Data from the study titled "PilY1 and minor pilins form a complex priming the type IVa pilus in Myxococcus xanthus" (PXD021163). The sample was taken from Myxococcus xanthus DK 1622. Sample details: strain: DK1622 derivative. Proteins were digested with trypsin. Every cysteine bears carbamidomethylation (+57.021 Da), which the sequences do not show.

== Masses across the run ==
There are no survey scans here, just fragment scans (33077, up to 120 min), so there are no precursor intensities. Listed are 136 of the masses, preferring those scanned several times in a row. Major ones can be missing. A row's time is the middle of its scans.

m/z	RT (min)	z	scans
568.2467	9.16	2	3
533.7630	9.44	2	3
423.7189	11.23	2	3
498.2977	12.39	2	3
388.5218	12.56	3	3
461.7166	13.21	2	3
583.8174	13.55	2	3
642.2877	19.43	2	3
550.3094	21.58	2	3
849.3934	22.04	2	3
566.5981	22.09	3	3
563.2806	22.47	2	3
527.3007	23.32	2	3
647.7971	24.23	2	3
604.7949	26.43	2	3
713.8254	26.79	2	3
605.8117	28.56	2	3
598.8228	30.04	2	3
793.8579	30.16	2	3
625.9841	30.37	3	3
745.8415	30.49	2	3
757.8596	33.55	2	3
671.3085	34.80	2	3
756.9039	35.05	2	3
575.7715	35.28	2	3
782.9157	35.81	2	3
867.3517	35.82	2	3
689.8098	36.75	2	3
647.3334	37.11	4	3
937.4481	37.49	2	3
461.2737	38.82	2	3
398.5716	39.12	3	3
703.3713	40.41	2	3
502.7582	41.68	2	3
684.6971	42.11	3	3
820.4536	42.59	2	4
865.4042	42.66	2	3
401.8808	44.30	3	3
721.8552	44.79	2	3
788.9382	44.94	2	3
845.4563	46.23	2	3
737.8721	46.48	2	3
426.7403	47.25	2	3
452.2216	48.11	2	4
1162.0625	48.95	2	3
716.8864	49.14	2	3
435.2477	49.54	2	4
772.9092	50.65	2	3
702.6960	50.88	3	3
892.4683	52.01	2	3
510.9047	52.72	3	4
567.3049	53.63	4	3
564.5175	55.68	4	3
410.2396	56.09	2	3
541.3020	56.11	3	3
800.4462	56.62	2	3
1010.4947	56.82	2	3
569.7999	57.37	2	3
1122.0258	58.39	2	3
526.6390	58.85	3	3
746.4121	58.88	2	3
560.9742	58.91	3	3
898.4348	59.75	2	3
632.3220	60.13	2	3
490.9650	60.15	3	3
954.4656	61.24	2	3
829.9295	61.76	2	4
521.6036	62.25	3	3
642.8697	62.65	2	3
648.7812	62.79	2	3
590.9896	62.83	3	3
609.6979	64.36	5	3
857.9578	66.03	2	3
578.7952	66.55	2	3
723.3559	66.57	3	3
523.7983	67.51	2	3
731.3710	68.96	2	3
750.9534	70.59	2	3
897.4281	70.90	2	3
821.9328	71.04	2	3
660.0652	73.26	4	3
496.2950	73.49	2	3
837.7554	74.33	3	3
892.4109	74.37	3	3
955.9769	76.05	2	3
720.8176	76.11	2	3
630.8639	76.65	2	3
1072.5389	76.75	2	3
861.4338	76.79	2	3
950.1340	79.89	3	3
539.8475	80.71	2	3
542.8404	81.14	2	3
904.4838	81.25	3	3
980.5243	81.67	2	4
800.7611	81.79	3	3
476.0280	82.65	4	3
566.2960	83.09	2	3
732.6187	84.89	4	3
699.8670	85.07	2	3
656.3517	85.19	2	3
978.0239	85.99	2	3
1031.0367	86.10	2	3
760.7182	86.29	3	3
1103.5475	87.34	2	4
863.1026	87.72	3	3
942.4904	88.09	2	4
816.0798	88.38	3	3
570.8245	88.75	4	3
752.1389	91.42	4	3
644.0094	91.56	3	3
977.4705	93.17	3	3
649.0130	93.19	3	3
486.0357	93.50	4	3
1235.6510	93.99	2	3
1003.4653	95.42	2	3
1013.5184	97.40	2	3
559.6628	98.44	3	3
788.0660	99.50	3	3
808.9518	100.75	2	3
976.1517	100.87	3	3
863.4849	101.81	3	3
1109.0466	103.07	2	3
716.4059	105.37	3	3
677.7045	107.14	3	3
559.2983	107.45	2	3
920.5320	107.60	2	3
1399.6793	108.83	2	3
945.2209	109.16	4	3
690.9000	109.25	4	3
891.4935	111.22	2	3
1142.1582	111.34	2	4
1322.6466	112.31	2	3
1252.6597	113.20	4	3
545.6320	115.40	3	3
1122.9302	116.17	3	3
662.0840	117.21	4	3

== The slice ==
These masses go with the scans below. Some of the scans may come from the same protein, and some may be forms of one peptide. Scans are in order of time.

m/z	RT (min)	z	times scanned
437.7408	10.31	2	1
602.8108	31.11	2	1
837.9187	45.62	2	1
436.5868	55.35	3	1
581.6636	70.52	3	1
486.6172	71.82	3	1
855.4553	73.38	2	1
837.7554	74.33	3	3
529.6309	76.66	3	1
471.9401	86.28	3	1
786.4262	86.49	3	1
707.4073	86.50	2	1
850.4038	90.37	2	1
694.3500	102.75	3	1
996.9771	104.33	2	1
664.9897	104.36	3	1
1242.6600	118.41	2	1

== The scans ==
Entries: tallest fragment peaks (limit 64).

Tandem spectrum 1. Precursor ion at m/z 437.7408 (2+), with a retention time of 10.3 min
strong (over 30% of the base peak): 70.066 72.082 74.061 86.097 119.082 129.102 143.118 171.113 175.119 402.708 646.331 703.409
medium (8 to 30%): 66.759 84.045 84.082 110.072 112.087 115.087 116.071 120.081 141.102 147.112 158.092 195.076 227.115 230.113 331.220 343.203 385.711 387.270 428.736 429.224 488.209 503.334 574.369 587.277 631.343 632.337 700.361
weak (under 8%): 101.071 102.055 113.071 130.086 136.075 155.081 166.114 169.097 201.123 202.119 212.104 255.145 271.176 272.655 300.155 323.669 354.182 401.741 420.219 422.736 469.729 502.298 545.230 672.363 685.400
Marked peaks:
  175.119 y(1) +R
  387.270 y(3) +VL
  502.298 y(4) +D
  631.343 y(5) +E
  488.209 b(4)
  587.277 b(5) +V
  700.361 b(6) +L
  158.092 y(1)-NH3
  271.176 y(2)-NH3
  385.711 y(6)-NH3^2+
  227.115 b(2)-NH3
  672.363 a(6)
  428.736 p-H2O^2+
  429.224 p-NH3^2+
  72.082 immonium V
  84.045 immonium E-H2O
  86.097 immonium L/I
  102.055 immonium E
  112.087 immonium R-NH3
Best hit: SREDVLR
Match confidence: very high, 99%

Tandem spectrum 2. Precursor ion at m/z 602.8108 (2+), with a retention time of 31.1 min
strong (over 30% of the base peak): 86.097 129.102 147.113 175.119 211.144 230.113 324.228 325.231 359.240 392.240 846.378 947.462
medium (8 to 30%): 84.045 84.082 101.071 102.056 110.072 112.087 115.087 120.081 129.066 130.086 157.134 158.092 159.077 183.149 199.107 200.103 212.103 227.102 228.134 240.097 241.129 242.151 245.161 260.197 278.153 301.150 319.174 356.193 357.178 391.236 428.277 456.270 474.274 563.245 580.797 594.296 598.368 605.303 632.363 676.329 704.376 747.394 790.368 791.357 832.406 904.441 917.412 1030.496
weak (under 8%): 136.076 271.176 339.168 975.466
Marked peaks:
  175.119 y(1) +R
  359.240 y(3) +AL
  605.303 y(5) +MD
  704.376 y(6) +V
  947.462 y(8) +NE
  846.378 b(7)
  917.412 b(8) +A
  1030.496 b(9) +L
  158.092 y(1)-NH3
  271.176 y(2)-NH3
  241.129 b(2)-NH3
  594.296 p-NH3^2+
  84.045 immonium E-H2O
  86.097 immonium L/I
  102.056 immonium E
  112.087 immonium R-NH3
Best hit: TRNEVMDALR
Match confidence: very high, 99%

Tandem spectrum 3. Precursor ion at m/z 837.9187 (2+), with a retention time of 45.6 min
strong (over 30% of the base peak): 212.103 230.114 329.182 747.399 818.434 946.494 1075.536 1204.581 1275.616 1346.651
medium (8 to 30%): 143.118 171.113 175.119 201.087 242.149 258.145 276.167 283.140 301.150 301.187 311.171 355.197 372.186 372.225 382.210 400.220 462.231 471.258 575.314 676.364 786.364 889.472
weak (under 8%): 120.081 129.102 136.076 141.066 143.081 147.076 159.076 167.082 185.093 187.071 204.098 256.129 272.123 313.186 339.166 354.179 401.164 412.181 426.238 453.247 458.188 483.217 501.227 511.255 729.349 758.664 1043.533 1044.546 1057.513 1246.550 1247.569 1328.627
Marked peaks:
  175.119 y(1) +R
  276.167 y(2) +T
  462.231 y(4) +GE
  575.314 y(5) +L
  676.364 y(6) +T
  747.399 y(7) +A
  818.434 y(8) +A
  889.472 y(9) +A
  946.494 y(10) +G
  1075.536 y(11) +E
  1204.581 y(12) +E
  1275.616 y(13) +A
  1346.651 y(14) +A
  159.076 b(2) +AS
  230.114 b(3) +A
  329.182 b(4) +V
  400.220 b(5) +A
  471.258 b(6) +A
  786.364 b(9) +EEG
  141.066 b(2)-H2O
  212.103 b(3)-H2O
  311.171 b(4)-H2O
  382.210 b(5)-H2O
  453.247 b(6)-H2O
  301.187 a(4)
  372.225 a(5)
  143.081 int. AA
  143.118 int. AV-CO
  171.113 int. AV
  187.071 int. EG
  201.087 int. AE
  242.149 int. AVA
  258.145 int. SAV
  272.123 int. AAE
  313.186 int. AVAA
  401.164 int. AAEE
Best hit: ASAVAAEEGAAATLGETR
Match confidence: very high, 99%

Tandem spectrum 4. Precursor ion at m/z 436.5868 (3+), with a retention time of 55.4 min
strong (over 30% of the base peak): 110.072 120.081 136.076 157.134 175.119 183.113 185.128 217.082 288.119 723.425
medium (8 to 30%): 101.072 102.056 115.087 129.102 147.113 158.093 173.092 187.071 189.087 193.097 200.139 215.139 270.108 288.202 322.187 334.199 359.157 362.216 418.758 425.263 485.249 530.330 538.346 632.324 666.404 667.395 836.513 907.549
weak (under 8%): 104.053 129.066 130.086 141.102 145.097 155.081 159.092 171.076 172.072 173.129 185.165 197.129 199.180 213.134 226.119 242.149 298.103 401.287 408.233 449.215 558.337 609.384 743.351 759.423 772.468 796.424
Marked peaks:
  175.119 y(1) +R
  288.202 y(2) +L
  425.263 y(3) +H
  213.134 y(3)^2+
  538.346 y(4) +I
  609.384 y(5) +A
  666.404 y(6) +G
  723.425 y(7) +G
  362.216 y(7)^2+
  836.513 y(8) +L
  418.758 y(8)^2+
  907.549 y(9) +A
  185.128 b(2) +LA
  158.093 y(1)-NH3
  408.233 y(3)-NH3
  157.134 a(2)
  101.072 int. GA-CO
  129.066 int. GA
  145.097 int. AT-CO
  155.081 int. AT-H2O
  173.092 int. AT
  187.071 int. DA
  189.087 int. TD-CO
  217.082 int. TD
  242.149 int. ALG
  270.108 int. ATD-H2O
  288.119 int. ATD
  322.187 int. AIH
  359.157 int. ATDA
  110.072 immonium H
Best hit: LATDALGGAIHLR
Match confidence: very high, 99%

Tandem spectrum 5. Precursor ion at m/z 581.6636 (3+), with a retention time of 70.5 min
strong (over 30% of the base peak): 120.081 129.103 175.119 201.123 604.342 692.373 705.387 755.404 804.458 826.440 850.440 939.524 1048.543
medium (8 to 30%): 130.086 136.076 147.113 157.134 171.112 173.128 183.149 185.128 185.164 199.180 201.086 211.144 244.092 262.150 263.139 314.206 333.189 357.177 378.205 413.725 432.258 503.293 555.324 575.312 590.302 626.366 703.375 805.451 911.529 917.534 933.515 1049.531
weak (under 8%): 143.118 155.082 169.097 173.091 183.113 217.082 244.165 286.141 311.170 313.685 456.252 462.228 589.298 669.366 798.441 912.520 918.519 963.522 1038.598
Marked peaks:
  175.119 y(1) +R
  262.150 y(2) +S
  333.189 y(3) +A
  432.258 y(4) +V
  503.293 y(5) +A
  604.342 y(6) +T
  705.387 y(7) +T
  804.458 y(8) +V
  917.534 y(9) +L
  456.252 b(4)
  555.324 b(5) +V
  626.366 b(6) +A
  313.685 b(6)^2+
  755.404 b(7) +E
  378.205 b(7)^2+
  826.440 b(8) +A
  413.725 b(8)^2+
  939.524 b(9) +L
  1038.598 b(10) +V
  798.441 a(8)
  911.529 a(9)
  143.118 int. AV-CO
  155.082 int. TA-H2O
  157.134 int. AL-CO
  171.112 int. AV
  173.091 int. TA
  173.128 int. VT-CO
  183.113 int. VT-H2O
  185.128 int. AL
  201.086 int. AE
  201.123 int. VT
  314.206 int. LVT
Best hit: RAVEVAEALVTTAVASR
Match confidence: very high, 99%

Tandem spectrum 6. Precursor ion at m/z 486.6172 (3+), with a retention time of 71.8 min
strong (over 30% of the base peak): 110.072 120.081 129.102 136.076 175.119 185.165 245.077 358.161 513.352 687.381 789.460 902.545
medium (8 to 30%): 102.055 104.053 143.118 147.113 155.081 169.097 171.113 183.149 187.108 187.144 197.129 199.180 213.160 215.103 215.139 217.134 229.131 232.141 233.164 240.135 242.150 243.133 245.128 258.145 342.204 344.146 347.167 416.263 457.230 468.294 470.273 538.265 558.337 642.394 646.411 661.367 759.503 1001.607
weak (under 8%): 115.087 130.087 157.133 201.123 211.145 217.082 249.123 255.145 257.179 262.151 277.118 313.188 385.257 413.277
Marked peaks:
  147.113 y(1) +K
  513.352 y(4) +PLR
  257.179 y(4)^2+
  642.394 y(5) +E
  789.460 y(6) +F
  902.545 y(7) +I
  1001.607 y(8) +V
  215.103 b(2) +VD
  344.146 b(3) +E
  457.230 b(4) +I
  129.102 y(1)-H2O
  130.087 y(1)-NH3
  313.188 y(5)-NH3^2+
  187.108 a(2)
  342.204 int. EIV
  358.161 int. DEI
  102.055 immonium E
  120.081 immonium F
Best hit: VDEIVIFEPLRK
Match confidence: very high, 99%

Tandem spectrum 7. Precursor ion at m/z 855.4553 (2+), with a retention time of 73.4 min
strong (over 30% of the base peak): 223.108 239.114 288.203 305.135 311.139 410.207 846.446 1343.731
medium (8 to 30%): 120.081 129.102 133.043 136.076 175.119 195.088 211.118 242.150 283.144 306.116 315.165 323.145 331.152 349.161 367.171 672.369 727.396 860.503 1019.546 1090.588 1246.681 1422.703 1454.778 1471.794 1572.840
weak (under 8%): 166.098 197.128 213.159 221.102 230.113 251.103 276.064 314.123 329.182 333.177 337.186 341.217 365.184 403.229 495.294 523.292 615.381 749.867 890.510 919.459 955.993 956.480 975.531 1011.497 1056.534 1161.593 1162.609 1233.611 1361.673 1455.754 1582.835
Marked peaks:
  175.119 y(1) +R
  288.203 y(2) +L
  403.229 y(3) +D
  615.381 y(5) +LV
  890.510 y(7) +QF
  1019.546 y(8) +E
  1090.588 y(9) +A
  1246.681 y(11) +GV
  1343.731 y(12) +P
  672.369 y(12)^2+
  1471.794 y(13) +Q
  1572.840 y(14) +T
  239.114 b(2) +HT
  367.171 b(3) +Q
  1422.703 b(13)
  727.396 y(13)-H2O^2+
  221.102 b(2)-H2O
  349.161 b(3)-H2O
  211.118 a(2)
  846.446 p-H2O^2+
  213.159 int. LV
  230.113 int. TQ
  120.081 immonium F
Best hit: HTQPGVAEQFLVDLR
Match confidence: very high, 99%

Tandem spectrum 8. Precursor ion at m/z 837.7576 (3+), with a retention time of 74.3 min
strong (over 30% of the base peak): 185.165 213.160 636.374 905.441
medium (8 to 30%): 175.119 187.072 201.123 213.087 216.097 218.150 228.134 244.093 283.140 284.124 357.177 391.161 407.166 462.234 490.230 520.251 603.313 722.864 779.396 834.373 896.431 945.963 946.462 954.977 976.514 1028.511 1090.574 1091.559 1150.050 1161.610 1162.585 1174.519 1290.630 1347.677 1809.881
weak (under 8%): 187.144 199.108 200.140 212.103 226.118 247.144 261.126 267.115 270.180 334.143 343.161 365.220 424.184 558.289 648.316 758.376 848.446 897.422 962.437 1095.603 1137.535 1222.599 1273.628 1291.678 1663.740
Marked peaks:
  218.150 y(2) +AK
  365.220 y(3) +F
  636.374 y(6) +GLT
  848.446 y(8) +PD
  976.514 y(10) +AG
  1162.585 y(12) +AD
  1290.630 y(13) +Q
  1809.881 y(18)
  905.441 y(18)^2+
  954.977 y(19)^2+ +V
  1028.511 y(20)^2+ +F
  1150.050 y(23)^2+ +GGE
  213.160 b(2) +VL
  270.180 b(3) +G
  603.313 b(6) +GEF
  200.140 y(2)-H2O
  201.123 y(2)-NH3
  896.431 y(18)-H2O^2+
  945.963 y(19)-H2O^2+
  946.462 y(19)-NH3^2+
  185.165 a(2)
  187.072 int. GE
  213.087 int. PD
  226.118 int. AGP
  228.134 int. LGG
  244.093 int. GGE
  247.144 int. FV
  357.177 int. LGGE
  391.161 int. GGEF
  407.166 int. PGDH
  520.251 int. PGDHI
Best hit: VLGGEFVPGDHIQADAGPDGLTFAK
Match confidence: very high, 99%

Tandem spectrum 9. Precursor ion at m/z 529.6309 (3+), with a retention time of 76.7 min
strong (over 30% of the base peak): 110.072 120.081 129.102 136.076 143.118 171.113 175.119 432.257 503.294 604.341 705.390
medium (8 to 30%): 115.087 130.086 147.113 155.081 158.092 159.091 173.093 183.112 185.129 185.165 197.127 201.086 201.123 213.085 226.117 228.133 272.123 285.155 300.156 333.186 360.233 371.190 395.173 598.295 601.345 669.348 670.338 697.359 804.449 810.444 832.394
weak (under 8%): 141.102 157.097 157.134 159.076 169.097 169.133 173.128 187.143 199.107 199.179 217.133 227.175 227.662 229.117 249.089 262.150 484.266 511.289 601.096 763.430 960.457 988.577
Compared with scan 5, the neutral mass is about 156.10 Da lighter. Recurring here: scan 5's y(1), y(2), y(3), y(4), y(5), y(6), y(7) and y(8). Moved by the same mass: scan 5's b(4) to 300.156 (b(3) here), b(8) to 670.338 (b(7) here).
Marked peaks:
  175.119 y(1) +R
  262.150 y(2) +S
  333.186 y(3) +A
  432.257 y(4) +V
  503.294 y(5) +A
  604.341 y(6) +T
  705.390 y(7) +T
  804.449 y(8) +V
  988.577 y(10) +AL
  171.113 b(2) +AV
  300.156 b(3) +E
  670.338 b(7)
  158.092 y(1)-NH3
  143.118 a(2)
  155.081 int. TA-H2O
  157.134 int. AL-CO
  159.076 int. AS
  173.093 int. TA
  173.128 int. VT-CO
  183.112 int. VT-H2O
  185.129 int. AL
  201.086 int. AE
  201.123 int. VT
  229.117 int. VE
  272.123 int. AEA
  371.190 int. VAEA
Best hit: AVEVAEALVTTAVASR
Match confidence: very high, 99%

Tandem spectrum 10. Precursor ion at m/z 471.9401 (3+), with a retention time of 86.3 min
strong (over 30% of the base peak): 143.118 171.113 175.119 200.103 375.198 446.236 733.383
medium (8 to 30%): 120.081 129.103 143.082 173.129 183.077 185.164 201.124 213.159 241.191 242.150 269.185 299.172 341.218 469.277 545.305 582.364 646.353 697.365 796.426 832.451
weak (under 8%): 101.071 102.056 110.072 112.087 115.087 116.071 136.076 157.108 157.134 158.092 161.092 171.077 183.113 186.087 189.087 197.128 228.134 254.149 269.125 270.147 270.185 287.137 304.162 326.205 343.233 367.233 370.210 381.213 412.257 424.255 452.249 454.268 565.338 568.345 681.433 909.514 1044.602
Marked peaks:
  175.119 y(1) +R
  304.162 y(2) +E
  375.198 y(3) +A
  446.236 y(4) +A
  545.305 y(5) +V
  646.353 y(6) +T
  733.383 y(7) +S
  832.451 y(8) +V
  1044.602 y(10) +VL
  171.113 b(2) +GL
  242.150 b(3) +A
  370.210 b(4) +Q
  469.277 b(5) +V
  582.364 b(6) +L
  681.433 b(7) +V
  157.108 y(1)-H2O
  158.092 y(1)-NH3
  287.137 y(2)-NH3
  452.249 b(5)-NH3
  565.338 b(6)-NH3
  143.118 a(2)
  115.087 int. AA-CO
  143.082 int. AA
  161.092 int. ST-CO
  171.077 int. ST-H2O
  173.129 int. TV-CO
  183.113 int. TV-H2O
  185.164 int. VL-CO
  189.087 int. ST
  200.103 int. AQ
  201.124 int. TV
  213.159 int. VL
  228.134 int. QV
  299.172 int. AQV
  341.218 int. QVL
  412.257 int. LAQV
  101.071 immonium Q
  102.056 immonium E
  112.087 immonium R-NH3
Best hit: GLAQVLVSTVAAER
Match confidence: very high, 99%

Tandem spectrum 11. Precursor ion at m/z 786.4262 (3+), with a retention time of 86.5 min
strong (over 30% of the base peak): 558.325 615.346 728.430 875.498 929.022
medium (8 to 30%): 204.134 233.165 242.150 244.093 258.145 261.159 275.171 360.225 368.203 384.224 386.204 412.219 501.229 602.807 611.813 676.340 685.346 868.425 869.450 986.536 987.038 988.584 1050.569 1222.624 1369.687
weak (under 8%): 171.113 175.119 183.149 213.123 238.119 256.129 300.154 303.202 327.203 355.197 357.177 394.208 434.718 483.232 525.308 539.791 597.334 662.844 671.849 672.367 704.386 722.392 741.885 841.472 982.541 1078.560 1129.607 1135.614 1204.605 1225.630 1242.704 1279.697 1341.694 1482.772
Marked peaks:
  204.134 y(2) +GK
  303.202 y(3) +V
  360.225 y(4) +G
  558.325 y(6) +PT
  615.346 y(7) +G
  728.430 y(8) +L
  875.498 y(9) +F
  988.584 y(10) +I
  1279.697 y(13) +GSF
  929.022 y(18)^2+
  986.536 y(19)^2+ +D
  1050.569 y(20)^2+ +Q
  1135.614 y(22)^2+ +GL
  258.145 b(3) +SGL
  386.204 b(4) +Q
  501.229 b(5) +D
  868.425 b(8) +PNR
  434.718 b(8)^2+
  1078.560 b(10) +PI
  539.791 b(10)^2+
  1222.624 b(12) +GS
  611.813 b(12)^2+
  1369.687 b(13) +F
  685.346 b(13)^2+
  1482.772 b(14) +I
  741.885 b(14)^2+
  597.334 y(7)-H2O
  1204.605 b(12)-H2O
  602.807 b(12)-H2O^2+
  676.340 b(13)-H2O^2+
  1341.694 a(13)
  171.113 int. GL
  233.165 int. FI-CO
  238.119 int. GPT-H2O
  242.150 int. LQ
  244.093 int. QD
  256.129 int. GPT
  261.159 int. FI
  355.197 int. PIGS
  357.177 int. LQD
  368.203 int. PNR
  412.219 int. PTGVG
  483.232 int. DPNR
  987.038 y(19)^2+ isotope
Best hit: SGLQDPNRPIGSFIFLGPTGVGK
Match confidence: very high, 99%

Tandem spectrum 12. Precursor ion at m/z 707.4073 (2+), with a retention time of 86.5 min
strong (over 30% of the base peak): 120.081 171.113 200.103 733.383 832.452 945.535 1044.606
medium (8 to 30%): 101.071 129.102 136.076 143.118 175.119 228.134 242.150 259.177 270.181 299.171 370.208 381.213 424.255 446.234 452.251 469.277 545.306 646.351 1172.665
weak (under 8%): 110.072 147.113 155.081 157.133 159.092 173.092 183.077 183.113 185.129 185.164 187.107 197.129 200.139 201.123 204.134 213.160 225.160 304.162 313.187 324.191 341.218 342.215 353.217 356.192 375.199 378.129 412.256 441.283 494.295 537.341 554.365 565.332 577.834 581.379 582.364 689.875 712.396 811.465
Same neutral mass as scan 10, at another charge and at about the same time. The peaks in common include that scan's y(2), y(3), y(4), y(5), y(6), y(7), y(8) and y(10).
Marked peaks:
  175.119 y(1) +R
  304.162 y(2) +E
  375.199 y(3) +A
  446.234 y(4) +A
  545.306 y(5) +V
  646.351 y(6) +T
  733.383 y(7) +S
  832.452 y(8) +V
  945.535 y(9) +L
  1044.606 y(10) +V
  1172.665 y(11) +Q
  171.113 b(2) +GL
  242.150 b(3) +A
  370.208 b(4) +Q
  469.277 b(5) +V
  582.364 b(6) +L
  577.834 y(11)-H2O^2+
  452.251 b(5)-NH3
  565.332 b(6)-NH3
  143.118 a(2)
  342.215 a(4)
  441.283 a(5)
  554.365 a(6)
  157.133 int. LA-CO
  183.113 int. TV-H2O
  185.129 int. LA
  185.164 int. VL-CO
  187.107 int. VS
  200.103 int. AQ
  200.139 int. QV-CO
  201.123 int. TV
  213.160 int. VL
  228.134 int. QV
  299.171 int. AQV
  313.187 int. LAQ
  341.218 int. QVL
  412.256 int. LAQV
  101.071 immonium Q
Best hit: GLAQVLVSTVAAER
Match confidence: very high, 99%

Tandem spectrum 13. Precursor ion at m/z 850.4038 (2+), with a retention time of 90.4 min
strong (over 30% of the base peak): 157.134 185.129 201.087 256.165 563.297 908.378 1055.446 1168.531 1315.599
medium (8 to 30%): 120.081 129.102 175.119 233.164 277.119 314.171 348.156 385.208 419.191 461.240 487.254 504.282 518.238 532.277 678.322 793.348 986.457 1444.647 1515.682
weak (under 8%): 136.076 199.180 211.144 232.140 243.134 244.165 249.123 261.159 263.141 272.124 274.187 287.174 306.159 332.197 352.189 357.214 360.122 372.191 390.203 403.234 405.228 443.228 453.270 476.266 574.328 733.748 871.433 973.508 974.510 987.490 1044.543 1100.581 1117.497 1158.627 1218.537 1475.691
Marked peaks:
  175.119 y(1) +R
  274.187 y(2) +V
  405.228 y(3) +M
  476.266 y(4) +A
  563.297 y(5) +S
  678.322 y(6) +D
  793.348 y(7) +D
  908.378 y(8) +D
  1055.446 y(9) +F
  1168.531 y(10) +L
  1315.599 y(11) +F
  1444.647 y(12) +E
  1515.682 y(13) +A
  185.129 b(2) +AL
  256.165 b(3) +A
  385.208 b(4) +E
  532.277 b(5) +F
  157.134 a(2)
  357.214 a(4)
  504.282 a(5)
  201.087 int. AE
  233.164 int. FL-CO
  249.123 int. EF-CO
  261.159 int. FL
  277.119 int. EF
  314.171 int. LAE
  348.156 int. AEF
  372.191 int. EFL-H2O
  390.203 int. EFL
  461.240 int. LAEF
  120.081 immonium F
Best hit: ALAEFLFDDDSAMVR
Match confidence: very high, 99%

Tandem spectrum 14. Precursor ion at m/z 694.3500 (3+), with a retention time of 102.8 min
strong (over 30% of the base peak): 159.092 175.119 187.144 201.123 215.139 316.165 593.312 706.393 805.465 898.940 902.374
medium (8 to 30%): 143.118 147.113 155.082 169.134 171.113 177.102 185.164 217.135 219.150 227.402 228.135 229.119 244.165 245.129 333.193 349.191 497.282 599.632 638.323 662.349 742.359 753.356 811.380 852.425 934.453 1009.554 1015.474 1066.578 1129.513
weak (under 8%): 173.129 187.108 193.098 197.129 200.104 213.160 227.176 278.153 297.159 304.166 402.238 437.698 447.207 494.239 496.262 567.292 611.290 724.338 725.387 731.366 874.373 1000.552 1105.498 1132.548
Marked peaks:
  147.113 y(1) +K
  278.153 y(2) +M
  349.191 y(3) +A
  496.262 y(4) +F
  593.312 y(5) +P
  297.159 y(5)^2+
  706.393 y(6) +L
  805.465 y(7) +V
  1009.554 y(9) +GF
  1066.578 y(10) +G
  171.113 b(2) +IG
  742.359 b(7)
  902.374 b(8) +C
  1015.474 b(9) +L
  1129.513 b(11) +GG
  724.338 b(7)-H2O
  143.118 a(2)
  228.135 int. LGG
  304.166 int. GFV
  316.165 int. PFA
  447.207 int. PFAM
Best hit: IGFHTDACLGGFVLPFAMK
Match confidence: very high, 99%

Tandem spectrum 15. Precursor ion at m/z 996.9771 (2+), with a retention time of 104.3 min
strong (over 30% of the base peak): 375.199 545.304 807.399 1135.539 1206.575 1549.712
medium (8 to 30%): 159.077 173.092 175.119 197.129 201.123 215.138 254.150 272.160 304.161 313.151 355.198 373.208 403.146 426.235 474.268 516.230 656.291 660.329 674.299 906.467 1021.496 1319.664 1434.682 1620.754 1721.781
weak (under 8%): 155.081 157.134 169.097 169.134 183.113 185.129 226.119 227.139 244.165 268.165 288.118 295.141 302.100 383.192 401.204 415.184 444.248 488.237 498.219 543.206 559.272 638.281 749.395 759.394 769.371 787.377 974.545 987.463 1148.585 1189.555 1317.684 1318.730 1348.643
Marked peaks:
  175.119 y(1) +R
  304.161 y(2) +E
  375.199 y(3) +A
  474.268 y(4) +V
  545.304 y(5) +A
  660.329 y(6) +D
  807.399 y(7) +F
  906.467 y(8) +V
  1021.496 y(9) +D
  1135.539 y(10) +N
  1206.575 y(11) +A
  1319.664 y(12) +I
  1434.682 y(13) +D
  1549.712 y(14) +D
  1620.754 y(15) +A
  159.077 b(2) +SA
  272.160 b(3) +I
  373.208 b(4) +T
  444.248 b(5) +A
  559.272 b(6) +D
  674.299 b(7) +D
  787.377 b(8) +I
  1189.555 y(11)-NH3
  254.150 b(3)-H2O
  355.198 b(4)-H2O
  426.235 b(5)-H2O
  656.291 b(7)-H2O
  769.371 b(8)-H2O
  244.165 a(3)
  759.394 a(8)
  155.081 int. TA-H2O
  157.134 int. AI-CO
  173.092 int. TA
  185.129 int. AI
  197.129 int. IT-H2O
  215.138 int. IT
  288.118 int. TAD
  302.100 int. ADD
  401.204 int. ITAD
  403.146 int. TADD
  415.184 int. ADDI
Best hit: SAITADDIANDVFDAVAER
Match confidence: very high, 99%

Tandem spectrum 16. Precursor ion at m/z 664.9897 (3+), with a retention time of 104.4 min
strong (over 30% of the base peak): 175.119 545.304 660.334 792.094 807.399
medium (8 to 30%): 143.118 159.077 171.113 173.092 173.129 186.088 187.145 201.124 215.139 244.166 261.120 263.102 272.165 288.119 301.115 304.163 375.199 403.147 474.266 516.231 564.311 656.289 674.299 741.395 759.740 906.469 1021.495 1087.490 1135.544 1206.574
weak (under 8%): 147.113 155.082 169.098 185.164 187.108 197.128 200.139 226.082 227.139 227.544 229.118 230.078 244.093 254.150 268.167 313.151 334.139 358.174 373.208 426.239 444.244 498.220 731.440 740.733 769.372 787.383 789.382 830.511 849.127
Same neutral mass as scan 15, at another charge and at about the same time. The peaks in common include scan 15's y(4), y(5), y(6), y(7), y(8), y(9), y(10) and y(11).
Marked peaks:
  175.119 y(1) +R
  304.163 y(2) +E
  375.199 y(3) +A
  474.266 y(4) +V
  545.304 y(5) +A
  660.334 y(6) +D
  807.399 y(7) +F
  906.469 y(8) +V
  1021.495 y(9) +D
  1135.544 y(10) +N
  1206.574 y(11) +A
  159.077 b(2) +SA
  373.208 b(4) +IT
  444.244 b(5) +A
  674.299 b(7) +DD
  787.383 b(8) +I
  1087.490 b(11) +AND
  358.174 y(3)-NH3
  789.382 y(7)-H2O
  254.150 b(3)-H2O
  426.239 b(5)-H2O
  656.289 b(7)-H2O
  769.372 b(8)-H2O
  244.166 a(3)
  143.118 int. AV-CO
  155.082 int. TA-H2O
  171.113 int. AV
  173.092 int. TA
  186.088 int. AN
  187.145 int. IT-CO
  197.128 int. IT-H2O
  201.124 int. DI-CO
  215.139 int. IT
  229.118 int. DI
  230.078 int. ND
  263.102 int. FD
  288.119 int. TAD
  301.115 int. AND
  334.139 int. FDA
  403.147 int. TADD
Best hit: SAITADDIANDVFDAVAER
Match confidence: very high, 99%

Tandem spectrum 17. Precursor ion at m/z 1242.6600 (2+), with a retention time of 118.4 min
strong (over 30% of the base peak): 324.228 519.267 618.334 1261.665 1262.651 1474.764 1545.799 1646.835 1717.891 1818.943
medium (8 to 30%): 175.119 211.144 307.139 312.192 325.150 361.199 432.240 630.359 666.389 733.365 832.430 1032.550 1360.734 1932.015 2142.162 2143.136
Marked peaks:
  175.119 y(1) +R
  361.199 y(2) +W
  432.240 y(3) +A
  519.267 y(4) +S
  618.334 y(5) +V
  733.365 y(6) +D
  832.430 y(7) +V
  1032.550 y(9) +SL
  1261.665 y(11) +TQ
  1360.734 y(12) +V
  1474.764 y(13) +N
  1545.799 y(14) +A
  1646.835 y(15) +T
  1717.891 y(16) +A
  1818.943 y(17) +T
  1932.015 y(18) +L
  2142.162 y(20) +PL
  666.389 b(7)
  325.150 b(4)-H2O
  211.144 int. PL
  312.192 int. TPL
  324.228 int. PLL
Best hit: GPSTPLLTATANVTQSLVDVSAWR
Match confidence: low, 50%
Could also be: GPSTPLITATANVTQSLVDVSAWR [low, 50%]
The I/L forms fit the peaks equally well.

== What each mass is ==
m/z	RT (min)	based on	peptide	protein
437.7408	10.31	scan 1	SREDVLR	Sphingosine-1-phosphate lyase (Q1D8D2)
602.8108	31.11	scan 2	TRNEVMDALR	clpB
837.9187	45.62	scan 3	ASAVAAEEGAAATLGETR	Efflux transporter, HAE1 family, outer membrane efflux protein (Q1D2D8)
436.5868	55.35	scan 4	LATDALGGAIHLR	TonB family protein (Q1DBN3)
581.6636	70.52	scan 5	RAVEVAEALVTTAVASR	Efflux transporter, HAE1 family, outer membrane efflux protein (Q1D2D8)
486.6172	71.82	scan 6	VDEIVIFEPLRK	clpB
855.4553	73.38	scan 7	HTQPGVAEQFLVDLR	Sphingosine-1-phosphate lyase (Q1D8D2)
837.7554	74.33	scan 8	VLGGEFVPGDHIQADAGPDGLTFAK	clpB
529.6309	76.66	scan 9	AVEVAEALVTTAVASR	Efflux transporter, HAE1 family, outer membrane efflux protein (Q1D2D8)
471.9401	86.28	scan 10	GLAQVLVSTVAAER	Efflux transporter, HAE1 family, outer membrane efflux protein (Q1D2D8)
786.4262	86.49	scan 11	SGLQDPNRPIGSFIFLGPTGVGK	clpB
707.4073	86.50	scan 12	GLAQVLVSTVAAER	Efflux transporter, HAE1 family, outer membrane efflux protein (Q1D2D8)
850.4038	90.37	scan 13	ALAEFLFDDDSAMVR	clpB
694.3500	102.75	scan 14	IGFHTDACLGGFVLPFAMK	Sphingosine-1-phosphate lyase (Q1D8D2)
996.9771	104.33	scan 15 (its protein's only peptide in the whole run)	SAITADDIANDVFDAVAER	Oxidoreductase, short chain dehydrogenase/reductase family (Q1CZZ0) (rests on one peptide)
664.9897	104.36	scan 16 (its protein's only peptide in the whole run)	SAITADDIANDVFDAVAER	Oxidoreductase, short chain dehydrogenase/reductase family (Q1CZZ0) (rests on one peptide)
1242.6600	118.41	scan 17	GPSTPLLTATANVTQSLVDVSAWR (I or L uncertain)	Efflux transporter, HAE1 family, outer membrane efflux protein (Q1D2D8)

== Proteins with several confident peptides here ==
- Scans 1, 7 and 14: 3 peptides of Sphingosine-1-phosphate lyase (MXAN_2880, Q1D8D2). These scans cover residues 71-77, 270-288 and 449-463 of its 509 residues.
- Scans 2, 6, 8, 11 and 13: 5 peptides of Chaperone protein ClpB (clpB, Q1D277). These scans cover residues 591-613, 619-633, 741-750, 761-772 and 837-861 of its 874 residues.
- Scans 3, 5, 9, 10, 12 and 17: 5 peptides of Efflux transporter, HAE1 family, outer membrane efflux protein (MXAN_5030, Q1D2D8). These scans cover residues 125-148, 151-168, 174-187 and 385-401 of its 462 residues.